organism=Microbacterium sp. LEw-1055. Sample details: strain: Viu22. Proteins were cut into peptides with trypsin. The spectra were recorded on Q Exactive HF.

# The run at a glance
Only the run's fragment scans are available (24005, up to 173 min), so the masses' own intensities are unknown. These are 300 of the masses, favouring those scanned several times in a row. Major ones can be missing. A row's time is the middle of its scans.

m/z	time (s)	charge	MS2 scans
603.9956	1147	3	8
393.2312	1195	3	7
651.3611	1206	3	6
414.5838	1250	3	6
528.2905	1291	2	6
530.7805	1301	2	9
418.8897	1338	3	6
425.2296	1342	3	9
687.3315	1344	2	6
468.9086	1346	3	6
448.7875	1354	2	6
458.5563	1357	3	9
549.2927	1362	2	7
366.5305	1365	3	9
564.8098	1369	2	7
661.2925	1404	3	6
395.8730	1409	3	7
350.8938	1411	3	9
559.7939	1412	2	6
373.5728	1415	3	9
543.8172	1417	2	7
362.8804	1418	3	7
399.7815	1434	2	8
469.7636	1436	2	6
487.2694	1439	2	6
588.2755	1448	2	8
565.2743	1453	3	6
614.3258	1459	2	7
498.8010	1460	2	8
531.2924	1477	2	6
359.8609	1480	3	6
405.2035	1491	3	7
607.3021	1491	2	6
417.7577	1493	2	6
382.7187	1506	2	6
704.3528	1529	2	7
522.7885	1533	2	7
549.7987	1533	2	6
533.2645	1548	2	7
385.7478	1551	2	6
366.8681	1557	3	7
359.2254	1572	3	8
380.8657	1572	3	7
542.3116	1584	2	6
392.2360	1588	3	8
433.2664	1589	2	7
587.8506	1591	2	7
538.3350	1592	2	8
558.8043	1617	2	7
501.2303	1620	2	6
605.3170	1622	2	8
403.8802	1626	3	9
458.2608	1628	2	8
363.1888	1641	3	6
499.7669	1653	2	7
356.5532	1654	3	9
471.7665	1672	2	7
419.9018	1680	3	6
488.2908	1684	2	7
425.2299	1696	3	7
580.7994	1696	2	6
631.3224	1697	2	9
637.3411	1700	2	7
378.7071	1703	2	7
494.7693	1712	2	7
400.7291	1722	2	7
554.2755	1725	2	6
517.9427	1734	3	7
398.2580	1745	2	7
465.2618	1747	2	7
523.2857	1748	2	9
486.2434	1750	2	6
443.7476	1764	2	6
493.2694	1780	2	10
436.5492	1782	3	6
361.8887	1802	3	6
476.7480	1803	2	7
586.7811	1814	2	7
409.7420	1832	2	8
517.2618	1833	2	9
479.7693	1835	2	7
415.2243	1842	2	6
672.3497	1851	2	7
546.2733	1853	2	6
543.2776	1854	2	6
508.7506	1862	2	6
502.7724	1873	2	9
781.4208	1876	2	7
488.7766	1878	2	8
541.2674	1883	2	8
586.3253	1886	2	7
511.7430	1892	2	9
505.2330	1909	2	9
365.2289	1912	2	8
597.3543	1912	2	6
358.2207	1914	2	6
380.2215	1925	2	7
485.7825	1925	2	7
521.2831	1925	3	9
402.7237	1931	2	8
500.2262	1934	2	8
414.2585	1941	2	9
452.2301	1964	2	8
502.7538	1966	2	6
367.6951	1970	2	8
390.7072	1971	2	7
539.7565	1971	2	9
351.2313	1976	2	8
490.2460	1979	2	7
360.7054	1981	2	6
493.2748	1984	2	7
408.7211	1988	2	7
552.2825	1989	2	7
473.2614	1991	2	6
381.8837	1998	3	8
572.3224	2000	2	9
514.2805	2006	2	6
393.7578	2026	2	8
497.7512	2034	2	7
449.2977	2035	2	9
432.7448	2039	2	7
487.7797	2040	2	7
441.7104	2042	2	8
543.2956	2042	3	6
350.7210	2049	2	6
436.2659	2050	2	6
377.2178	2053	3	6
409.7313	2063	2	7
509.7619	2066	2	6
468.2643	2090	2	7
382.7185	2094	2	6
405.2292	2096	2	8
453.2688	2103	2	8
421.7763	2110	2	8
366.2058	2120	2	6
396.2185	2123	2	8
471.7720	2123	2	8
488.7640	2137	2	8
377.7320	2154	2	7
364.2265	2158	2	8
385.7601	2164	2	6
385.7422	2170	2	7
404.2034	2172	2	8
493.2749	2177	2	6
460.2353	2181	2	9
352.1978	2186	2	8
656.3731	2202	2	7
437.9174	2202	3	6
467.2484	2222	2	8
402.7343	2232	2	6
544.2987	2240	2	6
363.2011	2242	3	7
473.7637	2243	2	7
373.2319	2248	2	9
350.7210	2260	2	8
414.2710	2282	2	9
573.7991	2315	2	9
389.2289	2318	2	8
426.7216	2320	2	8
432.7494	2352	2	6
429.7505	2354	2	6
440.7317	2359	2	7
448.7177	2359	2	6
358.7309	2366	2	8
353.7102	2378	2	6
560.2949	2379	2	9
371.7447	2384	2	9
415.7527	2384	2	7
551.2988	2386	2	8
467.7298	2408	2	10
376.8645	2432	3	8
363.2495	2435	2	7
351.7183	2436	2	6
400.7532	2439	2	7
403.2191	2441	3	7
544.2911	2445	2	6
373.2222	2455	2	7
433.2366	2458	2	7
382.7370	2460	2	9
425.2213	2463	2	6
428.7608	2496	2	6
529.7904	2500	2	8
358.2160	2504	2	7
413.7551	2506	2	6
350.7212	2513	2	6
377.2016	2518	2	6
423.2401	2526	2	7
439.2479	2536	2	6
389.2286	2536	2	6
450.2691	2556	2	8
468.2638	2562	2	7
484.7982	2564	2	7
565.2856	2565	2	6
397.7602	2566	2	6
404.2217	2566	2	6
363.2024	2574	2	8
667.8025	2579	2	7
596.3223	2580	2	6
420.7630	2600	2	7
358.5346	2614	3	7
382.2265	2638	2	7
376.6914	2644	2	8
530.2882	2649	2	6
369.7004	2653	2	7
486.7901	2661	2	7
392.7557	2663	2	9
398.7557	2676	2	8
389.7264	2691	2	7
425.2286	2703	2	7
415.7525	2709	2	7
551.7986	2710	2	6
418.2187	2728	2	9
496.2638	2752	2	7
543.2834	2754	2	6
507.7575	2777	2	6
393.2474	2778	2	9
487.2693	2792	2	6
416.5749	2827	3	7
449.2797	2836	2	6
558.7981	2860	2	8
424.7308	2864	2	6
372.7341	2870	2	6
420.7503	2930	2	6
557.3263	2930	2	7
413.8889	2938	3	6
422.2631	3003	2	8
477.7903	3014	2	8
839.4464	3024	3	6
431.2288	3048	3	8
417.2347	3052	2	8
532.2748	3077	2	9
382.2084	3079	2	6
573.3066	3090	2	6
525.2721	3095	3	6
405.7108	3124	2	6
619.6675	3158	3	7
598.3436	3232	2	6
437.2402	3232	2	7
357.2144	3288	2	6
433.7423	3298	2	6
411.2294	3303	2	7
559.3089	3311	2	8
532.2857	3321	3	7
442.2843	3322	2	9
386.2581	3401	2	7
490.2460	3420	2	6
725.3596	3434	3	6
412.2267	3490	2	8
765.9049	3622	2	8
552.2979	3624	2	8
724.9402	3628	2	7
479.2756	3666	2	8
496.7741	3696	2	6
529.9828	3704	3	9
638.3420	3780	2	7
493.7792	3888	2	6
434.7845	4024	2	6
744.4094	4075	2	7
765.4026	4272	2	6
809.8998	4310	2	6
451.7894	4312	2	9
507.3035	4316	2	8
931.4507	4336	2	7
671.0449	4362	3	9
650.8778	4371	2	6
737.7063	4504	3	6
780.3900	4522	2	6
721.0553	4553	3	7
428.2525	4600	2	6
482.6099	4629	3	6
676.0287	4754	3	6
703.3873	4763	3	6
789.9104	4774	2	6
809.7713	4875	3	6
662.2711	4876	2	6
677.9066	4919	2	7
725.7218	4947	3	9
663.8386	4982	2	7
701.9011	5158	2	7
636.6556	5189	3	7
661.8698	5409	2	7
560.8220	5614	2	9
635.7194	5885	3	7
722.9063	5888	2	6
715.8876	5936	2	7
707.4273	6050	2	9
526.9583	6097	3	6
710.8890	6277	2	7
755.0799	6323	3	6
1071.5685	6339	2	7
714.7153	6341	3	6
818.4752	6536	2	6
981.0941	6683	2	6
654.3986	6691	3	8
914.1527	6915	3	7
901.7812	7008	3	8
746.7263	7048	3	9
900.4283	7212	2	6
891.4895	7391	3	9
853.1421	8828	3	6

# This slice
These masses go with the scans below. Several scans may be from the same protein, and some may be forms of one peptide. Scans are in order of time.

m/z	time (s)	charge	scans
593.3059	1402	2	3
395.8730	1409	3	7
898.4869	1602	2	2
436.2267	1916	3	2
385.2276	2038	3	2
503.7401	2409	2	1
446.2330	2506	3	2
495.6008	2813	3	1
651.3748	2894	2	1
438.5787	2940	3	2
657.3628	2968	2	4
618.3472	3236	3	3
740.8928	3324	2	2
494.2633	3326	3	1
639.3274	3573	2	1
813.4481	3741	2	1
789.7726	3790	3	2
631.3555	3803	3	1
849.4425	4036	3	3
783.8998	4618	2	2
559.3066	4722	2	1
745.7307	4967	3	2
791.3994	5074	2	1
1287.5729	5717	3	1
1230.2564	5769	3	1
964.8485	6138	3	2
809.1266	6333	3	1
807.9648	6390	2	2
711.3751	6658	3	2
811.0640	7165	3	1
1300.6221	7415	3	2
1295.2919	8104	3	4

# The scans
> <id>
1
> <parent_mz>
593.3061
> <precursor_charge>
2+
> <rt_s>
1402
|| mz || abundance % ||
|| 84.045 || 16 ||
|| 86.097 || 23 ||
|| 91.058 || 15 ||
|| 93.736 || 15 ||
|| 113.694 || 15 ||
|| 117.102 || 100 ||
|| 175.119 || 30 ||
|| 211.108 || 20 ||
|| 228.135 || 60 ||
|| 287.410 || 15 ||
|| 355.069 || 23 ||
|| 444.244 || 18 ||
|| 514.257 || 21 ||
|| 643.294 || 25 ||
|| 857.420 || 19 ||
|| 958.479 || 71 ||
Annotation: 958.479 (y8), 228.135 (b2), 175.119 (y1), 643.294 (y5), 86.097 (imm(L/I)), 514.257 (y4), 211.108 (b2-NH3), 444.244 (internal QTTL), 84.045 (imm(E-H2O))
Proposed peptides: {"VQTTLEHAMR": 0.99}

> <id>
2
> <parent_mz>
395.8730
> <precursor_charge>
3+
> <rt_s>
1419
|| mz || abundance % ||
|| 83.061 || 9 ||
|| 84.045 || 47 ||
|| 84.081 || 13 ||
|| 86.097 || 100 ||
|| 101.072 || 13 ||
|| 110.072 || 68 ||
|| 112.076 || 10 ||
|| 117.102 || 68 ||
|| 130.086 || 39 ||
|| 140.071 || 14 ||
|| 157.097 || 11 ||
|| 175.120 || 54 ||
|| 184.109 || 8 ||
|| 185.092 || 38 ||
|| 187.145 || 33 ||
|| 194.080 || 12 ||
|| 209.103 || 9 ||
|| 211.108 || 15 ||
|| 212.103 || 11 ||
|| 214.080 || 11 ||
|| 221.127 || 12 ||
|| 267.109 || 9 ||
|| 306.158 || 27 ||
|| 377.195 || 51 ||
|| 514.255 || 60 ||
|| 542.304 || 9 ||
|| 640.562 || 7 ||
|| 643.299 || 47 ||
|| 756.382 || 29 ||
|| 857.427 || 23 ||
Same neutral mass as scan 1, at another charge and at about the same time. The peaks in common include that scan's y1, y4 and y5.
Annotation: 86.097 (imm(L/I)), 110.072 (imm(H)), 514.255 (y4), 175.120 (y1), 377.195 (y3), 643.299 (y5), 84.045 (imm(E-H2O)), 756.382 (y6), 306.158 (y2), 857.427 (y7), 211.108 (b2-NH3), 101.072 (imm(Q)), 209.103 (internal HA), 267.109 (internal EH)
Proposed peptides: {"VQTTLEHAMR": 0.99}

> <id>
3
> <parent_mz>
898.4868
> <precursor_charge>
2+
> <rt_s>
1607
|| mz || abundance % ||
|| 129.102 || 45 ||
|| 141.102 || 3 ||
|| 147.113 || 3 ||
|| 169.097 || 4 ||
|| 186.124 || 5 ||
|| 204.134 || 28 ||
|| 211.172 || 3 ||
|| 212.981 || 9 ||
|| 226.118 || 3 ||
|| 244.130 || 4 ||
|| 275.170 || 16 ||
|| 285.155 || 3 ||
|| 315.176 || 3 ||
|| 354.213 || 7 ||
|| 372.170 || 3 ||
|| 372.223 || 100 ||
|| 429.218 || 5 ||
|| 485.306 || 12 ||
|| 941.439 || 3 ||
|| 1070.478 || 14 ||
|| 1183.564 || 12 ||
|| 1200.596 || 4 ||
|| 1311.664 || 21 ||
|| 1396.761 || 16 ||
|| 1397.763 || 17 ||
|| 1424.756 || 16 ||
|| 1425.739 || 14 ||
Annotation: 372.223 (y4), 129.102 (y1-H2O), 204.134 (y2), 1311.664 (b12), 275.170 (y3), 1424.756 (b13), 1070.478 (b10), 1183.564 (b11), 485.306 (y5), 354.213 (y4-H2O), 186.124 (y2-H2O), 429.218 (b4), 169.097 (internal PA), 147.113 (y1), 226.118 (internal PQ), 941.439 (b9), 141.102 (internal PA-CO), 315.176 (b3)
Proposed peptides: {"TGRNPQTGEEIKIPAGK": 0.99}

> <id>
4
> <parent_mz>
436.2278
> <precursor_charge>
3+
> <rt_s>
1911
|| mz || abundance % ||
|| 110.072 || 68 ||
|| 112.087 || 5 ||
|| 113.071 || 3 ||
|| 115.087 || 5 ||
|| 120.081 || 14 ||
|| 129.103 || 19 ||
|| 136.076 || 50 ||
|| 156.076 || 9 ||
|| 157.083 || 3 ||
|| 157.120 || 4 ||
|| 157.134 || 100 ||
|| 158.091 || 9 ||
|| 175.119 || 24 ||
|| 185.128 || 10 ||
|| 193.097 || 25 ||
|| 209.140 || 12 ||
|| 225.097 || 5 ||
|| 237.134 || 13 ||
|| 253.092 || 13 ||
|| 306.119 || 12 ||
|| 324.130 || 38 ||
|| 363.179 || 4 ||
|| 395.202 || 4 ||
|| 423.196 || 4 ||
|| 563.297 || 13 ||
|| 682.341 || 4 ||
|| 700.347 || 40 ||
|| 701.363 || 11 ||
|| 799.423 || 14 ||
Annotation: 157.134 (a2), 110.072 (imm(H)), 700.347 (y6), 324.130 (internal ADH), 175.119 (y1), 799.423 (y7), 237.134 (internal HV), 253.092 (internal DH), 563.297 (y5), 209.140 (internal HV-CO), 185.128 (b2), 158.091 (y1-NH3), 225.097 (internal HS), 112.087 (imm(R-NH3)), 363.179 (y3), 423.196 (internal ADHV), 682.341 (y6-H2O), 395.202 (internal HSLG)
Proposed peptides: {"AIADHVHSLGMR": 0.99}

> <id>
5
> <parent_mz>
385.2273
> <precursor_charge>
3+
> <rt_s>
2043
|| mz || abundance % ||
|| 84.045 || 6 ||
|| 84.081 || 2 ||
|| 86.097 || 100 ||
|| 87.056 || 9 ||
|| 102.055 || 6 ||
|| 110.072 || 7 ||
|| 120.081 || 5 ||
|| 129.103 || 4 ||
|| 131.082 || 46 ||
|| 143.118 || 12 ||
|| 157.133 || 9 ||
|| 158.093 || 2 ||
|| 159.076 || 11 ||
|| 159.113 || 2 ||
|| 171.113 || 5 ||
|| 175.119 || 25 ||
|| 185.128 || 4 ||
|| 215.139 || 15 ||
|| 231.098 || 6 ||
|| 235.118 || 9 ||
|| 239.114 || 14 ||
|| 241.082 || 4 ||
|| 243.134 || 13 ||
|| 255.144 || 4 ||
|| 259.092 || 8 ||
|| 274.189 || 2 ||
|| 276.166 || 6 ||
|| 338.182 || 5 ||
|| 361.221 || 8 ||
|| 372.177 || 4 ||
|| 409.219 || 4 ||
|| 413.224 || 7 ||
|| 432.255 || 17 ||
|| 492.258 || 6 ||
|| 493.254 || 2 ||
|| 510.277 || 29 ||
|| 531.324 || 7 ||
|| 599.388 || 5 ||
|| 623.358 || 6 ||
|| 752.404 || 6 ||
Annotation: 86.097 (imm(L/I)), 131.082 (internal AS-CO), 175.119 (y1), 432.255 (y4), 215.139 (internal TI), 239.114 (b2), 143.118 (internal VA-CO), 159.076 (internal AS), 361.221 (y3), 110.072 (imm(H)), 531.324 (y5), 492.258 (b5-H2O), 623.358 (b6), 171.113 (internal VA), 338.182 (b3), 409.219 (b4), 158.093 (y1-NH3), 274.189 (y2)
Proposed peptides: {"THVATIVASVR": 0.99}

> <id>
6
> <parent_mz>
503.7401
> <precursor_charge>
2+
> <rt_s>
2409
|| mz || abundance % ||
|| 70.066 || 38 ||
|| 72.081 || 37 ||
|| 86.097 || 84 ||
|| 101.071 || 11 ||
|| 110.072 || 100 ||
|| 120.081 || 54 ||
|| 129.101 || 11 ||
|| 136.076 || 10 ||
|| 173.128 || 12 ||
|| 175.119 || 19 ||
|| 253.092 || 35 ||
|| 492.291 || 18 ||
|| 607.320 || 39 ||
Annotation: 110.072 (imm(H)), 86.097 (imm(L/I)), 120.081 (imm(F)), 607.320 (y5), 253.092 (internal DH), 175.119 (y1), 492.291 (y4)
Proposed peptides: {"FDHDFIGR": 0.90}

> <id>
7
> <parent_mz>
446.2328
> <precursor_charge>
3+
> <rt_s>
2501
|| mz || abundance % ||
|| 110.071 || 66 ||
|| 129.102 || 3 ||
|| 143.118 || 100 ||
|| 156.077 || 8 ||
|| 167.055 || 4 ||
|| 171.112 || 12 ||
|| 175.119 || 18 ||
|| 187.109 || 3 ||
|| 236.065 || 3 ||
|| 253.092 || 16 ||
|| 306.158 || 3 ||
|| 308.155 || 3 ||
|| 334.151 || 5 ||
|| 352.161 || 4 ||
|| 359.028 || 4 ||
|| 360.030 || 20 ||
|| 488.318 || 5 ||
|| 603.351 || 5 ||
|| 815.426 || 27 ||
Annotation: 143.118 (a2), 110.071 (imm(H)), 815.426 (y7), 175.119 (y1), 253.092 (internal DH), 171.112 (b2), 488.318 (y4), 603.351 (y5), 352.161 (internal VDH)
Proposed peptides: {"GIVDHPDDVTIR": 0.90}

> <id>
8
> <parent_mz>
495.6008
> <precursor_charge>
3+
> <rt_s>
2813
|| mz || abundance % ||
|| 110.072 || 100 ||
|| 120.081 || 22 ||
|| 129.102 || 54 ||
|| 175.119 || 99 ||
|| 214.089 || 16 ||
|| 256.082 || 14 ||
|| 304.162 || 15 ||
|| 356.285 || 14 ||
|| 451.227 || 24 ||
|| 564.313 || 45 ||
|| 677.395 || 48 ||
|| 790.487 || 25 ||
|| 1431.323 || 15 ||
Annotation: 110.072 (imm(H)), 175.119 (y1), 677.395 (y5), 564.313 (y4), 790.487 (y6), 451.227 (y3), 120.081 (imm(F)), 304.162 (y2)
Proposed peptides: {"KGENHEILLFER": 0.99}

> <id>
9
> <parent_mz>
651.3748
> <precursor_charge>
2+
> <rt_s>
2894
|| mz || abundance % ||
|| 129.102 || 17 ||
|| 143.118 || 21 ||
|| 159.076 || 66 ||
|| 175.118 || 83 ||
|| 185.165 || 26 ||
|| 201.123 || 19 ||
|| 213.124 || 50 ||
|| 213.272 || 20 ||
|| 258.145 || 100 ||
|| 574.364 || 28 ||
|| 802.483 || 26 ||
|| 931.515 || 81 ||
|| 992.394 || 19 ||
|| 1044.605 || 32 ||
Annotation: 258.145 (b3), 175.118 (y1), 931.515 (y8), 159.076 (b2), 1044.605 (y9), 574.364 (y5), 802.483 (y7)
Proposed peptides: {"SAVIEVEGLTKR": 0.99}

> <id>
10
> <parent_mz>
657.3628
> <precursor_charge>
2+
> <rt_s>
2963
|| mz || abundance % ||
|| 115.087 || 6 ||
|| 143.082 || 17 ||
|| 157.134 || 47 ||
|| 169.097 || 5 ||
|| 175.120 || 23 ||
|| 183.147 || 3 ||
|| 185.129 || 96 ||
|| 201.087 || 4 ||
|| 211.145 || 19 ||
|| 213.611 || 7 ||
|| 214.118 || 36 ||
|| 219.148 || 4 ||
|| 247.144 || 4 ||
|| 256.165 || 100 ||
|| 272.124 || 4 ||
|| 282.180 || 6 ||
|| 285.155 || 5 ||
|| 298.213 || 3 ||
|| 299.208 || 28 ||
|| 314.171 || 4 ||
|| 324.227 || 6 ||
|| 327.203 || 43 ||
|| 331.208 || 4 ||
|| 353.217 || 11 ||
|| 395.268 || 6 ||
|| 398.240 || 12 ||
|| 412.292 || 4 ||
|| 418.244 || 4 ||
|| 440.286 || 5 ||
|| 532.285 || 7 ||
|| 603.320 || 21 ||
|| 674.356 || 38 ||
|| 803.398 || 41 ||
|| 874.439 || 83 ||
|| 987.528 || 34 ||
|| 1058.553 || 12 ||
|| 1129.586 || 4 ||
Annotation: 256.165 (b3), 185.129 (b2), 874.439 (y9), 157.134 (a2), 327.203 (b4), 803.398 (y8), 674.356 (y7), 214.118 (internal AAA), 987.528 (y10), 299.208 (a4), 175.120 (y1), 603.320 (y6), 143.082 (internal AA), 1058.553 (y11), 532.285 (y5), 115.087 (internal AA-CO), 440.286 (b5), 272.124 (internal AEA), 201.087 (internal AE), 1129.586 (y12), 314.171 (internal LAE), 412.292 (a5), 331.208 (y3), 418.244 (y4)
Proposed peptides: {"IAAALAEAANSGVR": 0.99}

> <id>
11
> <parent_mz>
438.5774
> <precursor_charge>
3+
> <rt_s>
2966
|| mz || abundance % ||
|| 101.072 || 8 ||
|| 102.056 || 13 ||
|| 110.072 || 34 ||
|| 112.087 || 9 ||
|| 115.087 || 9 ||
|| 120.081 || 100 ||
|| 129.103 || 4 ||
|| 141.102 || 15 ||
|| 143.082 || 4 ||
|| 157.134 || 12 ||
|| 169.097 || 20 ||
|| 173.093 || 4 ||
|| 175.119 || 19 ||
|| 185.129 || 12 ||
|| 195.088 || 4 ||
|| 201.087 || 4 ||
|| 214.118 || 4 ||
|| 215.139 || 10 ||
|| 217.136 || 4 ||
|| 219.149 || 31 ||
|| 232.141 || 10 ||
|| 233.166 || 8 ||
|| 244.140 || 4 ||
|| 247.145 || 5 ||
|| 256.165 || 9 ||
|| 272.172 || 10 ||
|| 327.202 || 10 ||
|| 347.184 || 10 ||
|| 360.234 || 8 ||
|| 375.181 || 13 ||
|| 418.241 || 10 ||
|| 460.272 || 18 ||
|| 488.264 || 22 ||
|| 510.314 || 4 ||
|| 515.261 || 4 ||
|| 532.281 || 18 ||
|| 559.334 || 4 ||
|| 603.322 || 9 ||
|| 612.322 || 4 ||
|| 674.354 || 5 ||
The same neutral mass as scan 10, in a different charge state and at about the same time. The peaks in common include scan 10's b2, b3, b4, y1, y4, y5, y6 and y7.
Annotation: 175.119 (y1), 532.281 (y5), 102.056 (imm(E)), 185.129 (b2), 157.134 (a2), 418.241 (y4), 327.202 (b4), 603.322 (y6), 112.087 (imm(R-NH3)), 256.165 (b3), 674.354 (y7), 515.261 (y5-NH3), 214.118 (internal AAA)
Proposed peptides: {"IAAALAEAANSGVR": 0.99}

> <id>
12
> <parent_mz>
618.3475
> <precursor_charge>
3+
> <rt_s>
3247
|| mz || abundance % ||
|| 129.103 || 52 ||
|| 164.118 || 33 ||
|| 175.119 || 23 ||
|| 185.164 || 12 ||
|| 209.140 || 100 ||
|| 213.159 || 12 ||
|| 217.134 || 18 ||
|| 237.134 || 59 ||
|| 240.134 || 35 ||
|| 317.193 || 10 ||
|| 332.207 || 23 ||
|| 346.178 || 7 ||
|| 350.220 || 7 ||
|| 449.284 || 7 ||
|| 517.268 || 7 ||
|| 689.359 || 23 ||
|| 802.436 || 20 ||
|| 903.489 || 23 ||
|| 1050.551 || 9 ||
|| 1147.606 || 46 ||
Annotation: 209.140 (a2), 237.134 (b2), 1147.606 (y11), 332.207 (b3-H2O), 689.359 (y7), 903.489 (y9), 175.119 (y1), 802.436 (y8), 185.164 (internal VL-CO), 213.159 (internal VL), 317.193 (y3), 1050.551 (y10), 449.284 (b4), 517.268 (y5), 346.178 (internal PFT), 350.220 (b3)
Proposed peptides: {"HVLVEKPFTLTAAEAAR": 0.99}

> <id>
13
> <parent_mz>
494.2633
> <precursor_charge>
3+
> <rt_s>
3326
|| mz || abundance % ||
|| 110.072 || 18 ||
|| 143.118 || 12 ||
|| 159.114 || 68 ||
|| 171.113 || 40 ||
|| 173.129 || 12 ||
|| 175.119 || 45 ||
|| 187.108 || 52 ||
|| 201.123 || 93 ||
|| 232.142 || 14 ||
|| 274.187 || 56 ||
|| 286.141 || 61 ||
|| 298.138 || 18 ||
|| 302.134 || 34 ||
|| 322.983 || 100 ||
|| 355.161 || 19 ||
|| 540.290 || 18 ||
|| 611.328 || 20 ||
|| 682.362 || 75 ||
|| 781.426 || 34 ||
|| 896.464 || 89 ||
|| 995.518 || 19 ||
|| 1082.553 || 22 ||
Annotation: 201.123 (internal LS), 896.464 (y8), 682.362 (y6), 159.114 (internal SV-CO), 286.141 (b3), 274.187 (y2), 187.108 (internal SV), 175.119 (y1), 171.113 (b2), 302.134 (internal SVD), 781.426 (y7), 1082.553 (y10), 611.328 (y5), 995.518 (y9), 110.072 (imm(H)), 540.290 (y4), 143.118 (a2), 173.129 (internal LS-CO)
Proposed peptides: {"IGDLSVDVAAHEVR": 0.99}

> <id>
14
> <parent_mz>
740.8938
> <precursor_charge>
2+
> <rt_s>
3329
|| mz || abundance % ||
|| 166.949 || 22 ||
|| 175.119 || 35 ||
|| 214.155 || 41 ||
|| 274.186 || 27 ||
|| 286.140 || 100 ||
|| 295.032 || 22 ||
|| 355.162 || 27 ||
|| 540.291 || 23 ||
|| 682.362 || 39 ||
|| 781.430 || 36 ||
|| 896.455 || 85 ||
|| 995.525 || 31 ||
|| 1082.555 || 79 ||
Same neutral mass as scan 13, at another charge and at about the same time. Shared peaks include scan 13's y1, y2, y4, y6, y7, y8, y9 and y10.
Annotation: 286.140 (b3), 896.455 (y8), 1082.555 (y10), 682.362 (y6), 781.430 (y7), 175.119 (y1), 995.525 (y9), 274.186 (y2), 540.291 (y4)
Proposed peptides: {"IGDLSVDVAAHEVR": 0.99}

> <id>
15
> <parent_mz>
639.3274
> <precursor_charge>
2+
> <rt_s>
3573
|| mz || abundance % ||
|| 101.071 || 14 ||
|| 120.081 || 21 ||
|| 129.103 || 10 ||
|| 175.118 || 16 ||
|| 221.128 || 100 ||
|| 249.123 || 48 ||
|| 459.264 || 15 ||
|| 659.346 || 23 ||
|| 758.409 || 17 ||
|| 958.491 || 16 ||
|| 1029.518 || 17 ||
Annotation: 221.128 (a2), 249.123 (b2), 659.346 (y7), 120.081 (imm(F)), 1029.518 (y11), 758.409 (y8), 175.118 (y1), 958.491 (y10), 459.264 (y5)
Proposed peptides: {"TFAAEVAEAGGVR": 0.99}

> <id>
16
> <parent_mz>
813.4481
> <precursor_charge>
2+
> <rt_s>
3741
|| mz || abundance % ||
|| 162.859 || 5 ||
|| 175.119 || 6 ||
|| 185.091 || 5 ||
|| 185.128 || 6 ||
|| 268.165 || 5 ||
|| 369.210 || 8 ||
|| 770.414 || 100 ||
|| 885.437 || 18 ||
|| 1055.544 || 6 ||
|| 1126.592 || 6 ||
Annotation: 770.414 (y8), 885.437 (y9), 369.210 (b4-H2O), 1126.592 (y12), 185.128 (b2), 1055.544 (y11), 175.119 (y1), 185.091 (internal PS), 268.165 (b3-H2O)
Proposed peptides: {"ALTTLAAVDPAPSTAAR": 0.90}

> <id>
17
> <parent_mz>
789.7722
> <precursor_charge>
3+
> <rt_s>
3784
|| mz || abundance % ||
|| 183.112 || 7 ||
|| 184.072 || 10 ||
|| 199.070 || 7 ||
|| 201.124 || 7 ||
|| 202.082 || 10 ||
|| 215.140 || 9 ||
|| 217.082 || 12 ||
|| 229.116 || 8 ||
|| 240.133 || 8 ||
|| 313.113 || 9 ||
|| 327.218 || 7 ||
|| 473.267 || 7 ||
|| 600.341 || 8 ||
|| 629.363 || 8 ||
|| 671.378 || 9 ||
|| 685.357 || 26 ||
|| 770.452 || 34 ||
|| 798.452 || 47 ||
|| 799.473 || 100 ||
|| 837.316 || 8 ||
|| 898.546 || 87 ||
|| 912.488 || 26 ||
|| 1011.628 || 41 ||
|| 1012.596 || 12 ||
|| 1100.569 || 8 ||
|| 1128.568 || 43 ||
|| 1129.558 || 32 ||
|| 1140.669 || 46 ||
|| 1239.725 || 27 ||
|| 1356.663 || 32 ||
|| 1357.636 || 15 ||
Annotation: 799.473 (y7), 898.546 (y8), 798.452 (b8), 1140.669 (y10), 1128.568 (b11), 1011.628 (y9), 770.452 (a8), 1356.663 (b13), 1239.725 (y11), 685.357 (b7), 912.488 (b9), 217.082 (internal SE), 202.082 (internal NS), 184.072 (internal NS-H2O), 215.140 (internal TL), 1100.569 (a11), 629.363 (y5), 229.116 (internal EV), 473.267 (y4), 201.124 (internal EV-CO), 199.070 (internal SE-H2O)
Proposed peptides: {"AERGTLGINSEVEIVGLRPTQK": 0.90}

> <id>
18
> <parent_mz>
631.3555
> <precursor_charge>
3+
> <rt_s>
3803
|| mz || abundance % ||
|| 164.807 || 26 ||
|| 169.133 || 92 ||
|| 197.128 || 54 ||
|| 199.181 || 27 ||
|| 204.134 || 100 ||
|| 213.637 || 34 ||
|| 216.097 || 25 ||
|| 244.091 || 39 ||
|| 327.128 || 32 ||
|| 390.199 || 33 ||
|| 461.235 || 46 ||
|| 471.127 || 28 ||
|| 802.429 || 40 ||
Annotation: 204.134 (y2), 169.133 (internal PV-CO), 197.128 (internal PV), 461.235 (y5), 802.429 (y8), 244.091 (internal ADG), 390.199 (y4), 199.181 (a2), 216.097 (internal TN)
Proposed peptides: {"LILHTTNTPVIEVAADGK": 0.60, "other": 0.40}

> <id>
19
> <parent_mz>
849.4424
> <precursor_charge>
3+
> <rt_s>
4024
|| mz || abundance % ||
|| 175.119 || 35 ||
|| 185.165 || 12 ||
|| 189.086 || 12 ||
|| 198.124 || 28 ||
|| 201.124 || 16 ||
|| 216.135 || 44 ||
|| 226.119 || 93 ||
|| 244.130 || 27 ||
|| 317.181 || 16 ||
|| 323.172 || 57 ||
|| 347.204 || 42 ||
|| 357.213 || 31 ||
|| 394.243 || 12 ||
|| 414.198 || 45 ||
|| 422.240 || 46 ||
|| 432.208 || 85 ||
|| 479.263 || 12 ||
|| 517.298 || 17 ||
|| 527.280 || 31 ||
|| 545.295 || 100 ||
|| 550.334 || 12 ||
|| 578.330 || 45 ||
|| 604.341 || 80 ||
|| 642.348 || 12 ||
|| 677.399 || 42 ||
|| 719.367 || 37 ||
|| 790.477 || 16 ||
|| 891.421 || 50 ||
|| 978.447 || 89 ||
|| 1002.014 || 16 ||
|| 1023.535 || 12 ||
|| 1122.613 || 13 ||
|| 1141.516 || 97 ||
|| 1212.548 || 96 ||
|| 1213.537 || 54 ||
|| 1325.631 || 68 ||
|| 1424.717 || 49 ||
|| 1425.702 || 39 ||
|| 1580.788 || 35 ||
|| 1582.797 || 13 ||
Annotation: 545.295 (b5), 1141.516 (y10), 1212.548 (y11), 226.119 (internal PQ), 978.447 (y9), 432.208 (b4), 604.341 (y5), 1325.631 (y12), 323.172 (internal PPQ), 891.421 (y8), 422.240 (internal PPQV), 414.198 (b4-H2O), 578.330 (internal PPQVGV), 216.135 (internal SK), 347.204 (y3), 719.367 (y6), 1580.788 (y15), 175.119 (y1), 527.280 (b5-H2O), 357.213 (internal KDL), 198.124 (internal PQ-CO), 244.130 (internal KD), 517.298 (a5), 317.181 (b3), 1122.613 (b11), 642.348 (b6), 479.263 (internal PPQVG), 189.086 (b2), 1023.535 (b10)
Proposed peptides: {"TSKDLPPQVGVVLAYSGDDKETAR": 0.99}

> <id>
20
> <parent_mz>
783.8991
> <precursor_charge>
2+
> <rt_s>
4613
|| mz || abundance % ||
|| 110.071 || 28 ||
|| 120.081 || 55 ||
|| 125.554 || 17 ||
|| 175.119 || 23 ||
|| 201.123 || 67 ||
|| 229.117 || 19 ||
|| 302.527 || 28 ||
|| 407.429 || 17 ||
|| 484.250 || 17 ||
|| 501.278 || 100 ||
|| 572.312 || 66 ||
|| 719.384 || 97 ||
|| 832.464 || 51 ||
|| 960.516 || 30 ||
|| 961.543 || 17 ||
Annotation: 501.278 (y4), 719.384 (y6), 201.123 (a2), 572.312 (y5), 120.081 (imm(F)), 832.464 (y7), 960.516 (y8), 175.119 (y1), 229.117 (b2), 484.250 (y4-NH3)
Proposed peptides: {"VESSGFQLFAPQTR": 0.99}

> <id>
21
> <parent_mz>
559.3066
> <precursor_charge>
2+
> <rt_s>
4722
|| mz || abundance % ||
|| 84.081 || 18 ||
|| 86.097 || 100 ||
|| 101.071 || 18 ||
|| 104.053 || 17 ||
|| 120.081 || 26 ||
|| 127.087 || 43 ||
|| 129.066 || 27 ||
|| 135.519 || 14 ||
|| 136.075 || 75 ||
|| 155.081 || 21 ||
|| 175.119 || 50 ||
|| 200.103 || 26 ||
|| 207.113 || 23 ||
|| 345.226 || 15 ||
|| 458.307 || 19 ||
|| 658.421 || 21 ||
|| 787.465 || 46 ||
Annotation: 86.097 (imm(L/I)), 175.119 (y1), 787.465 (y7), 129.066 (b2), 200.103 (b3), 658.421 (y6), 458.307 (y4), 101.071 (a2), 104.053 (imm(M)), 345.226 (y3)
Proposed peptides: {"GAAMESLLGIR": 0.99}

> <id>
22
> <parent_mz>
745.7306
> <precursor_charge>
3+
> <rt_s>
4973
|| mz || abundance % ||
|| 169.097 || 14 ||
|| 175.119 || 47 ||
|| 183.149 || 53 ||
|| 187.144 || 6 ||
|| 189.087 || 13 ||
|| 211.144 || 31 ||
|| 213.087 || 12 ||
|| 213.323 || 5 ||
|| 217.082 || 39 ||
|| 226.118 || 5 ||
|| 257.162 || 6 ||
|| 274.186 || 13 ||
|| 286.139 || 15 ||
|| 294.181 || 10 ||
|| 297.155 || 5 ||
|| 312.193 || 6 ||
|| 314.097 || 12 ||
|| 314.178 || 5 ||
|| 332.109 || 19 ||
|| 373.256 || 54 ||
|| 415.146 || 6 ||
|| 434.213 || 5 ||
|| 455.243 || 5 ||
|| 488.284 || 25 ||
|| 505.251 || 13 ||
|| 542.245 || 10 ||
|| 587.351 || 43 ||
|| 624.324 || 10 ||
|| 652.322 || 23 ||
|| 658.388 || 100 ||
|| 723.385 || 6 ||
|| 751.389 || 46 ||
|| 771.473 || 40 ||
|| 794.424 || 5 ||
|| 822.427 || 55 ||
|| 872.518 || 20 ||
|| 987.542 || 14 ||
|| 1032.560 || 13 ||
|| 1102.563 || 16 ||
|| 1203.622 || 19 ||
Annotation: 658.388 (y6), 822.427 (b8), 373.256 (y3), 183.149 (internal PI-CO), 175.119 (y1), 751.389 (b7), 587.351 (y5), 771.473 (y7), 217.082 (internal TD), 211.144 (internal PI), 488.284 (y4), 652.322 (b6), 872.518 (y8), 332.109 (internal TDD), 1203.622 (y11), 1102.563 (y10), 286.139 (internal AVD), 987.542 (y9), 169.097 (b2), 1032.560 (b10), 189.087 (internal TD-CO), 505.251 (b5), 274.186 (y2), 314.097 (internal TDD-H2O), 294.181 (y5++), 624.324 (a6), 542.245 (internal PITDD), 257.162 (y2-NH3), 312.193 (internal PIT), 434.213 (internal PQAH), 226.118 (internal PQ), 297.155 (b3), 455.243 (internal AHFV)
Proposed peptides: {"APQAHFVAPITDDTLAVDVVR": 0.99}

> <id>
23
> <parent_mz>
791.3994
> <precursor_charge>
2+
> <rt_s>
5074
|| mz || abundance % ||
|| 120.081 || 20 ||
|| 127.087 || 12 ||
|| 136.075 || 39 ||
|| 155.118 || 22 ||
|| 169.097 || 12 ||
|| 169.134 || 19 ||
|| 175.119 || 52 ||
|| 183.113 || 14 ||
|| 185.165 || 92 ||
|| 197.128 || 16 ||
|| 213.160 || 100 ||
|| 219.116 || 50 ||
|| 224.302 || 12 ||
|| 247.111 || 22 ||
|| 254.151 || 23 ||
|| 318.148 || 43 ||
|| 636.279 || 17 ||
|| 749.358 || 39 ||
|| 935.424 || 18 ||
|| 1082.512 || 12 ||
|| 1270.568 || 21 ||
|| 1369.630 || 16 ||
Annotation: 213.160 (b2), 185.165 (a2), 175.119 (y1), 749.358 (y7), 1270.568 (y12), 120.081 (imm(F)), 935.424 (y9), 636.279 (y6), 1369.630 (y13), 1082.512 (y10)
Proposed peptides: {"LVVSTFADIGSGMER": 0.99}

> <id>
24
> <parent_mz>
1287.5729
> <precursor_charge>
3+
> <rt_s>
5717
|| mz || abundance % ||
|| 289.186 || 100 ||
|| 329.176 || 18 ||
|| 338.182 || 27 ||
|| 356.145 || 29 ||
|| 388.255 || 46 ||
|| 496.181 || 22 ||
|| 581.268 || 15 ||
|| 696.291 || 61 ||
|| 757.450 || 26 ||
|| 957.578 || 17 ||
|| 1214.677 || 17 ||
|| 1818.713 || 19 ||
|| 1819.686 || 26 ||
Annotation: 289.186 (y3), 696.291 (b6), 388.255 (y4), 356.145 (internal PEE), 338.182 (b3), 757.450 (y7), 496.181 (internal HDQD), 1818.713 (b16), 957.578 (y9), 1214.677 (y11), 581.268 (b5)
Proposed peptides: {"TVHDQDPYSQDSQDSDPEETGEWQESLQQLVAAK": 0.90}

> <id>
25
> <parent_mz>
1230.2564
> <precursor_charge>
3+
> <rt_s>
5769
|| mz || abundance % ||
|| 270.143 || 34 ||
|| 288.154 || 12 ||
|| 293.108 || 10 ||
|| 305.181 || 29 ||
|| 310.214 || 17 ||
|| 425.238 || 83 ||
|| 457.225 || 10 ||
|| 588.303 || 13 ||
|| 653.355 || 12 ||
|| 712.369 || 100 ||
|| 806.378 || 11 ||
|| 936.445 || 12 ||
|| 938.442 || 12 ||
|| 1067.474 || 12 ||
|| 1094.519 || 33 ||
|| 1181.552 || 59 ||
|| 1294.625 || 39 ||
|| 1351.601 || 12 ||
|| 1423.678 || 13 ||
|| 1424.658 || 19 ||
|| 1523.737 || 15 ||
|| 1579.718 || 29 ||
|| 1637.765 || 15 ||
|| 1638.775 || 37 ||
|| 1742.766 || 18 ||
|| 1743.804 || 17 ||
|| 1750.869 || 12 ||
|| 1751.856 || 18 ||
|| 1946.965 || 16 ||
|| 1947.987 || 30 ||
Annotation: 712.369 (y6), 425.238 (internal PVID), 1181.552 (y11), 1294.625 (y12), 270.143 (b3-H2O), 1094.519 (y10), 305.181 (y3), 1579.718 (b15), 1742.766 (b16), 1946.965 (y18), 1637.765 (y15), 1423.678 (y13), 1750.869 (y16), 1351.601 (b13), 936.445 (y8), 288.154 (b3), 806.378 (b8), 457.225 (internal IDVE)
Proposed peptides: {"STVSSDKTMELDGVEYPVIDVEISSASHPFYTGK": 0.90}

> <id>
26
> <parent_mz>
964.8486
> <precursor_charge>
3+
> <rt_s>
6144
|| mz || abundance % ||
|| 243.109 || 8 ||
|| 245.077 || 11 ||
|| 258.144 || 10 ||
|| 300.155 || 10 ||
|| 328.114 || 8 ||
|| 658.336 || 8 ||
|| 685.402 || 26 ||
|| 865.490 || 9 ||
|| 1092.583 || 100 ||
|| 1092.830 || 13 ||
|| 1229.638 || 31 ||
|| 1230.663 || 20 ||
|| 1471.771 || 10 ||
Annotation: 1092.583 (y9), 1229.638 (y10), 685.402 (y6), 245.077 (internal DE), 1471.771 (y12), 300.155 (b3), 258.144 (internal TGV), 243.109 (internal NQ)
Proposed peptides: {"LADETGVIPAINQVELHPYFPQTALR": 0.60, "other": 0.40}

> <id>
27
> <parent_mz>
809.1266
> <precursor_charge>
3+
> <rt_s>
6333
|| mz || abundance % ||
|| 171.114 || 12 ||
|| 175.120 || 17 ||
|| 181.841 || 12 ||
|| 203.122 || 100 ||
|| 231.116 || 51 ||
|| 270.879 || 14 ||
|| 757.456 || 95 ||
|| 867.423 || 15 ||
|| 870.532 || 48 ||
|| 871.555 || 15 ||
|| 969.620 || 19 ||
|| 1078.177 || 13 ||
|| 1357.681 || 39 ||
Annotation: 203.122 (a2), 757.456 (y7), 231.116 (b2), 870.532 (y8), 1357.681 (b13), 969.620 (y9), 175.120 (y1), 171.114 (internal VA)
Proposed peptides: {"MVFLERPGVAAADVVLPTGLLTR": 0.90}

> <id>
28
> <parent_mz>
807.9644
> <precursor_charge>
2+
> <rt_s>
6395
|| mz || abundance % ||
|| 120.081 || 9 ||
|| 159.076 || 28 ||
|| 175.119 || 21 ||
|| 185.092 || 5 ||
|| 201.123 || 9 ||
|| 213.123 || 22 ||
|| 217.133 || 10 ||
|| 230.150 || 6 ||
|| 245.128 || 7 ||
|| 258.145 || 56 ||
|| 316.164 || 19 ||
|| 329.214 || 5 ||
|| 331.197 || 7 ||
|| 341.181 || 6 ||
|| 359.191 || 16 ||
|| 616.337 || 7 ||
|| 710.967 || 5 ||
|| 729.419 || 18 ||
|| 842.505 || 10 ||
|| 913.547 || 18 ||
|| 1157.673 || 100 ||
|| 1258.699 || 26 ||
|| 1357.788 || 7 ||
Annotation: 1157.673 (y10), 258.145 (b3), 159.076 (b2), 1258.699 (y11), 175.119 (y1), 316.164 (internal PFA), 729.419 (y6), 913.547 (y8), 217.133 (internal PF-CO), 842.505 (y7), 120.081 (imm(F)), 201.123 (internal VT), 1357.788 (y12), 616.337 (y5), 245.128 (internal PF), 230.150 (a3)
Proposed peptides: {"TGVVTPFAIIALQER": 0.99}

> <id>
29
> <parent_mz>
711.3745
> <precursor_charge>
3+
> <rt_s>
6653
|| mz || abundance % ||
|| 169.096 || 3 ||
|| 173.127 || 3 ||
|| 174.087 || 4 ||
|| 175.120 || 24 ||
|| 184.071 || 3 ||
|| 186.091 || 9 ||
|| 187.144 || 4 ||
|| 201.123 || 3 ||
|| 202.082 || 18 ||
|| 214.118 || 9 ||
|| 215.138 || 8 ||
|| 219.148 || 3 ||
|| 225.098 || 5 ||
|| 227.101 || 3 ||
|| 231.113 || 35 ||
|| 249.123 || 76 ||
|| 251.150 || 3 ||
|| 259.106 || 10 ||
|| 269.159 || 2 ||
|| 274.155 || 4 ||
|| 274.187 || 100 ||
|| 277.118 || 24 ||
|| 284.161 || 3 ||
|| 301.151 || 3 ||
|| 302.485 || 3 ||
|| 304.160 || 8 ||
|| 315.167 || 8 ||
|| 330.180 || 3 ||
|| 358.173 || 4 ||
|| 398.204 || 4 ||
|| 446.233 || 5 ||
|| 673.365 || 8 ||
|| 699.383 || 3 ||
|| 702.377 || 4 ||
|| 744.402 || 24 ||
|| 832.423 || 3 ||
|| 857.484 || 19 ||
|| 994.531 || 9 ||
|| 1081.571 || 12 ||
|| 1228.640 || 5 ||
Annotation: 274.187 (y2), 249.123 (a2), 744.402 (y7), 277.118 (b2), 175.120 (y1), 857.484 (y8), 202.082 (internal NS), 1081.571 (y10), 259.106 (b2-H2O), 214.118 (internal VN), 994.531 (y9), 673.365 (y6), 215.138 (internal LT), 315.167 (internal NSL), 1228.640 (y11), 225.098 (internal SH), 446.233 (y4), 187.144 (internal LT-CO), 174.087 (internal NS-CO), 358.173 (b3-H2O), 251.150 (internal HL), 201.123 (internal SL), 301.151 (internal VNS), 173.127 (internal SL-CO), 184.071 (internal NS-H2O)
Proposed peptides: {"EFVNSLTLFSHLANIGDVR": 0.99}

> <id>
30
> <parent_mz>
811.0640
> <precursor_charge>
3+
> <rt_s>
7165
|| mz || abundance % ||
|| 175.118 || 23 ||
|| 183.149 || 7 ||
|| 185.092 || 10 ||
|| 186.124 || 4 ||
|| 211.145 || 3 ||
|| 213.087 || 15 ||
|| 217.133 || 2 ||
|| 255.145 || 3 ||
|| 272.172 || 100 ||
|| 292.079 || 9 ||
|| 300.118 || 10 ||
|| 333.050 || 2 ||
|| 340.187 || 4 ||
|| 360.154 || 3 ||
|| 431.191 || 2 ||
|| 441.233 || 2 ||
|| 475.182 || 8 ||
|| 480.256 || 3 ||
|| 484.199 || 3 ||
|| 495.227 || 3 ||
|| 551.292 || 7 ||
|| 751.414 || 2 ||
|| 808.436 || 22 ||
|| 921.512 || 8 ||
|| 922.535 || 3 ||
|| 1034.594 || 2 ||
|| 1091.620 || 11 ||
Annotation: 272.172 (y2), 175.118 (y1), 213.087 (b2), 300.118 (b3), 185.092 (a2), 475.182 (internal PFDD), 183.149 (internal LP-CO), 186.124 (internal GK), 211.145 (internal LP), 360.154 (internal PFD), 255.145 (y2-NH3), 484.199 (b5), 431.191 (internal DPFA)
Proposed peptides: {"PDSPSPFDDPFADLFGKLPDPR picked at isotope +1": 0.60, "other": 0.40}

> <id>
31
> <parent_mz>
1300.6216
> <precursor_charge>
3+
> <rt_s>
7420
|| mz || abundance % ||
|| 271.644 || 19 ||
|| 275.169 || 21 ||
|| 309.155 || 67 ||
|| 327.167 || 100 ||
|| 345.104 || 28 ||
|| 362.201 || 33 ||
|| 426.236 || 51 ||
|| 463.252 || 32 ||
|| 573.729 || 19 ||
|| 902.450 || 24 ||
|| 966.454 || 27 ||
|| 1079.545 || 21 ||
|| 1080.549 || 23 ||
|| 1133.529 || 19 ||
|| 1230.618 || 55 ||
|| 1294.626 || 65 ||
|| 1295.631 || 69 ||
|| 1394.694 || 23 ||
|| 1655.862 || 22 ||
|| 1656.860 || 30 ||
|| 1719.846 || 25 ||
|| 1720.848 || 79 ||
Annotation: 327.167 (internal PTQ), 1295.631 (y12 iso1), 309.155 (internal PTQ-H2O), 1294.626 (y12), 426.236 (internal PTQV), 362.201 (y4), 463.252 (y5), 1656.860 (y16-CH4SO iso1), 345.104 (internal NDD), 966.454 (y9), 1719.846 (y16), 902.450 (y9-CH4SO), 1080.549 (y10 iso1), 1655.862 (y16-CH4SO), 1079.545 (y10), 275.169 (y3), 1133.529 (b10)
Proposed peptides: {"SQLEDLGYQVDLQYANDDIPTQVSQIENM[Oxidation]ITSGAK": 0.60, "other": 0.40}

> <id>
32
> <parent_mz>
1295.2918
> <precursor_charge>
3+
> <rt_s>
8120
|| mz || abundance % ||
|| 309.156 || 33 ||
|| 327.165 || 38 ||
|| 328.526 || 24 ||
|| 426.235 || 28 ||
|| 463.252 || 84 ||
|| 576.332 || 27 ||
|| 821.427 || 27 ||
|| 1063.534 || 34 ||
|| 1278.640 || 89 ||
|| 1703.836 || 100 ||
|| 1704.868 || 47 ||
Annotation: 1703.836 (y16), 1278.640 (y12), 463.252 (y5), 327.165 (internal PTQ), 1063.534 (y10), 309.156 (internal PTQ-H2O), 426.235 (internal PTQV), 576.332 (y6), 821.427 (y8)
Proposed peptides: {"SQLEDLGYQVDLQYANDDIPTQVSQIENMITSGAK": 0.60, "other": 0.40}

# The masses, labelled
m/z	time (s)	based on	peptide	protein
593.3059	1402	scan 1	VQTTLEHAMR	aspS
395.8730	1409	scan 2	VQTTLEHAMR	aspS
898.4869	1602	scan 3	TGRNPQTGEEIKIPAGK	-
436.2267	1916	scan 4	AIADHVHSLGMR	-
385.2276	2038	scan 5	THVATIVASVR	-
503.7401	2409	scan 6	FDHDFIGR	-
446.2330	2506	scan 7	GIVDHPDDVTIR	-
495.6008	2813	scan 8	KGENHEILLFER	-
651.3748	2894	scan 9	SAVIEVEGLTKR	-
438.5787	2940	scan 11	IAAALAEAANSGVR	-
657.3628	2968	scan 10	IAAALAEAANSGVR	-
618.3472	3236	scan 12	HVLVEKPFTLTAAEAAR	-
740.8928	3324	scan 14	IGDLSVDVAAHEVR	-
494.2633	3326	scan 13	IGDLSVDVAAHEVR	-
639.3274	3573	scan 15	TFAAEVAEAGGVR	-
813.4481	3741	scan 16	ALTTLAAVDPAPSTAAR	-
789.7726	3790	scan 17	AERGTLGINSEVEIVGLRPTQK	-
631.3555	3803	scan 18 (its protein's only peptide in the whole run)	LILHTTNTPVIEVAADGK (uncertain)	Peptide ABC transporter permease (A0A147F2U1), if the peptide is right (rests on one peptide)
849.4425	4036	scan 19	TSKDLPPQVGVVLAYSGDDKETAR	-
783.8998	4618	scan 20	VESSGFQLFAPQTR	-
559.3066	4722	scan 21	GAAMESLLGIR	-
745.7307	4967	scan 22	APQAHFVAPITDDTLAVDVVR	-
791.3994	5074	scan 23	LVVSTFADIGSGMER	-
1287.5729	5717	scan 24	TVHDQDPYSQDSQDSDPEETGEWQESLQQLVAAK	-
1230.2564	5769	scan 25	STVSSDKTMELDGVEYPVIDVEISSASHPFYTGK	rpmE2
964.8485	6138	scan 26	LADETGVIPAINQVELHPYFPQTALR (uncertain)	-
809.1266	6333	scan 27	MVFLERPGVAAADVVLPTGLLTR	-
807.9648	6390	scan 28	TGVVTPFAIIALQER	-
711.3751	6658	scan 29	EFVNSLTLFSHLANIGDVR	-
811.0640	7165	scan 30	PDSPSPFDDPFADLFGKLPDPR picked at isotope +1 (uncertain)	-
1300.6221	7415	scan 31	SQLEDLGYQVDLQYANDDIPTQVSQIENM[Oxidation]ITSGAK (uncertain)	-
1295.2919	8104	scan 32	SQLEDLGYQVDLQYANDDIPTQVSQIENMITSGAK (uncertain)	-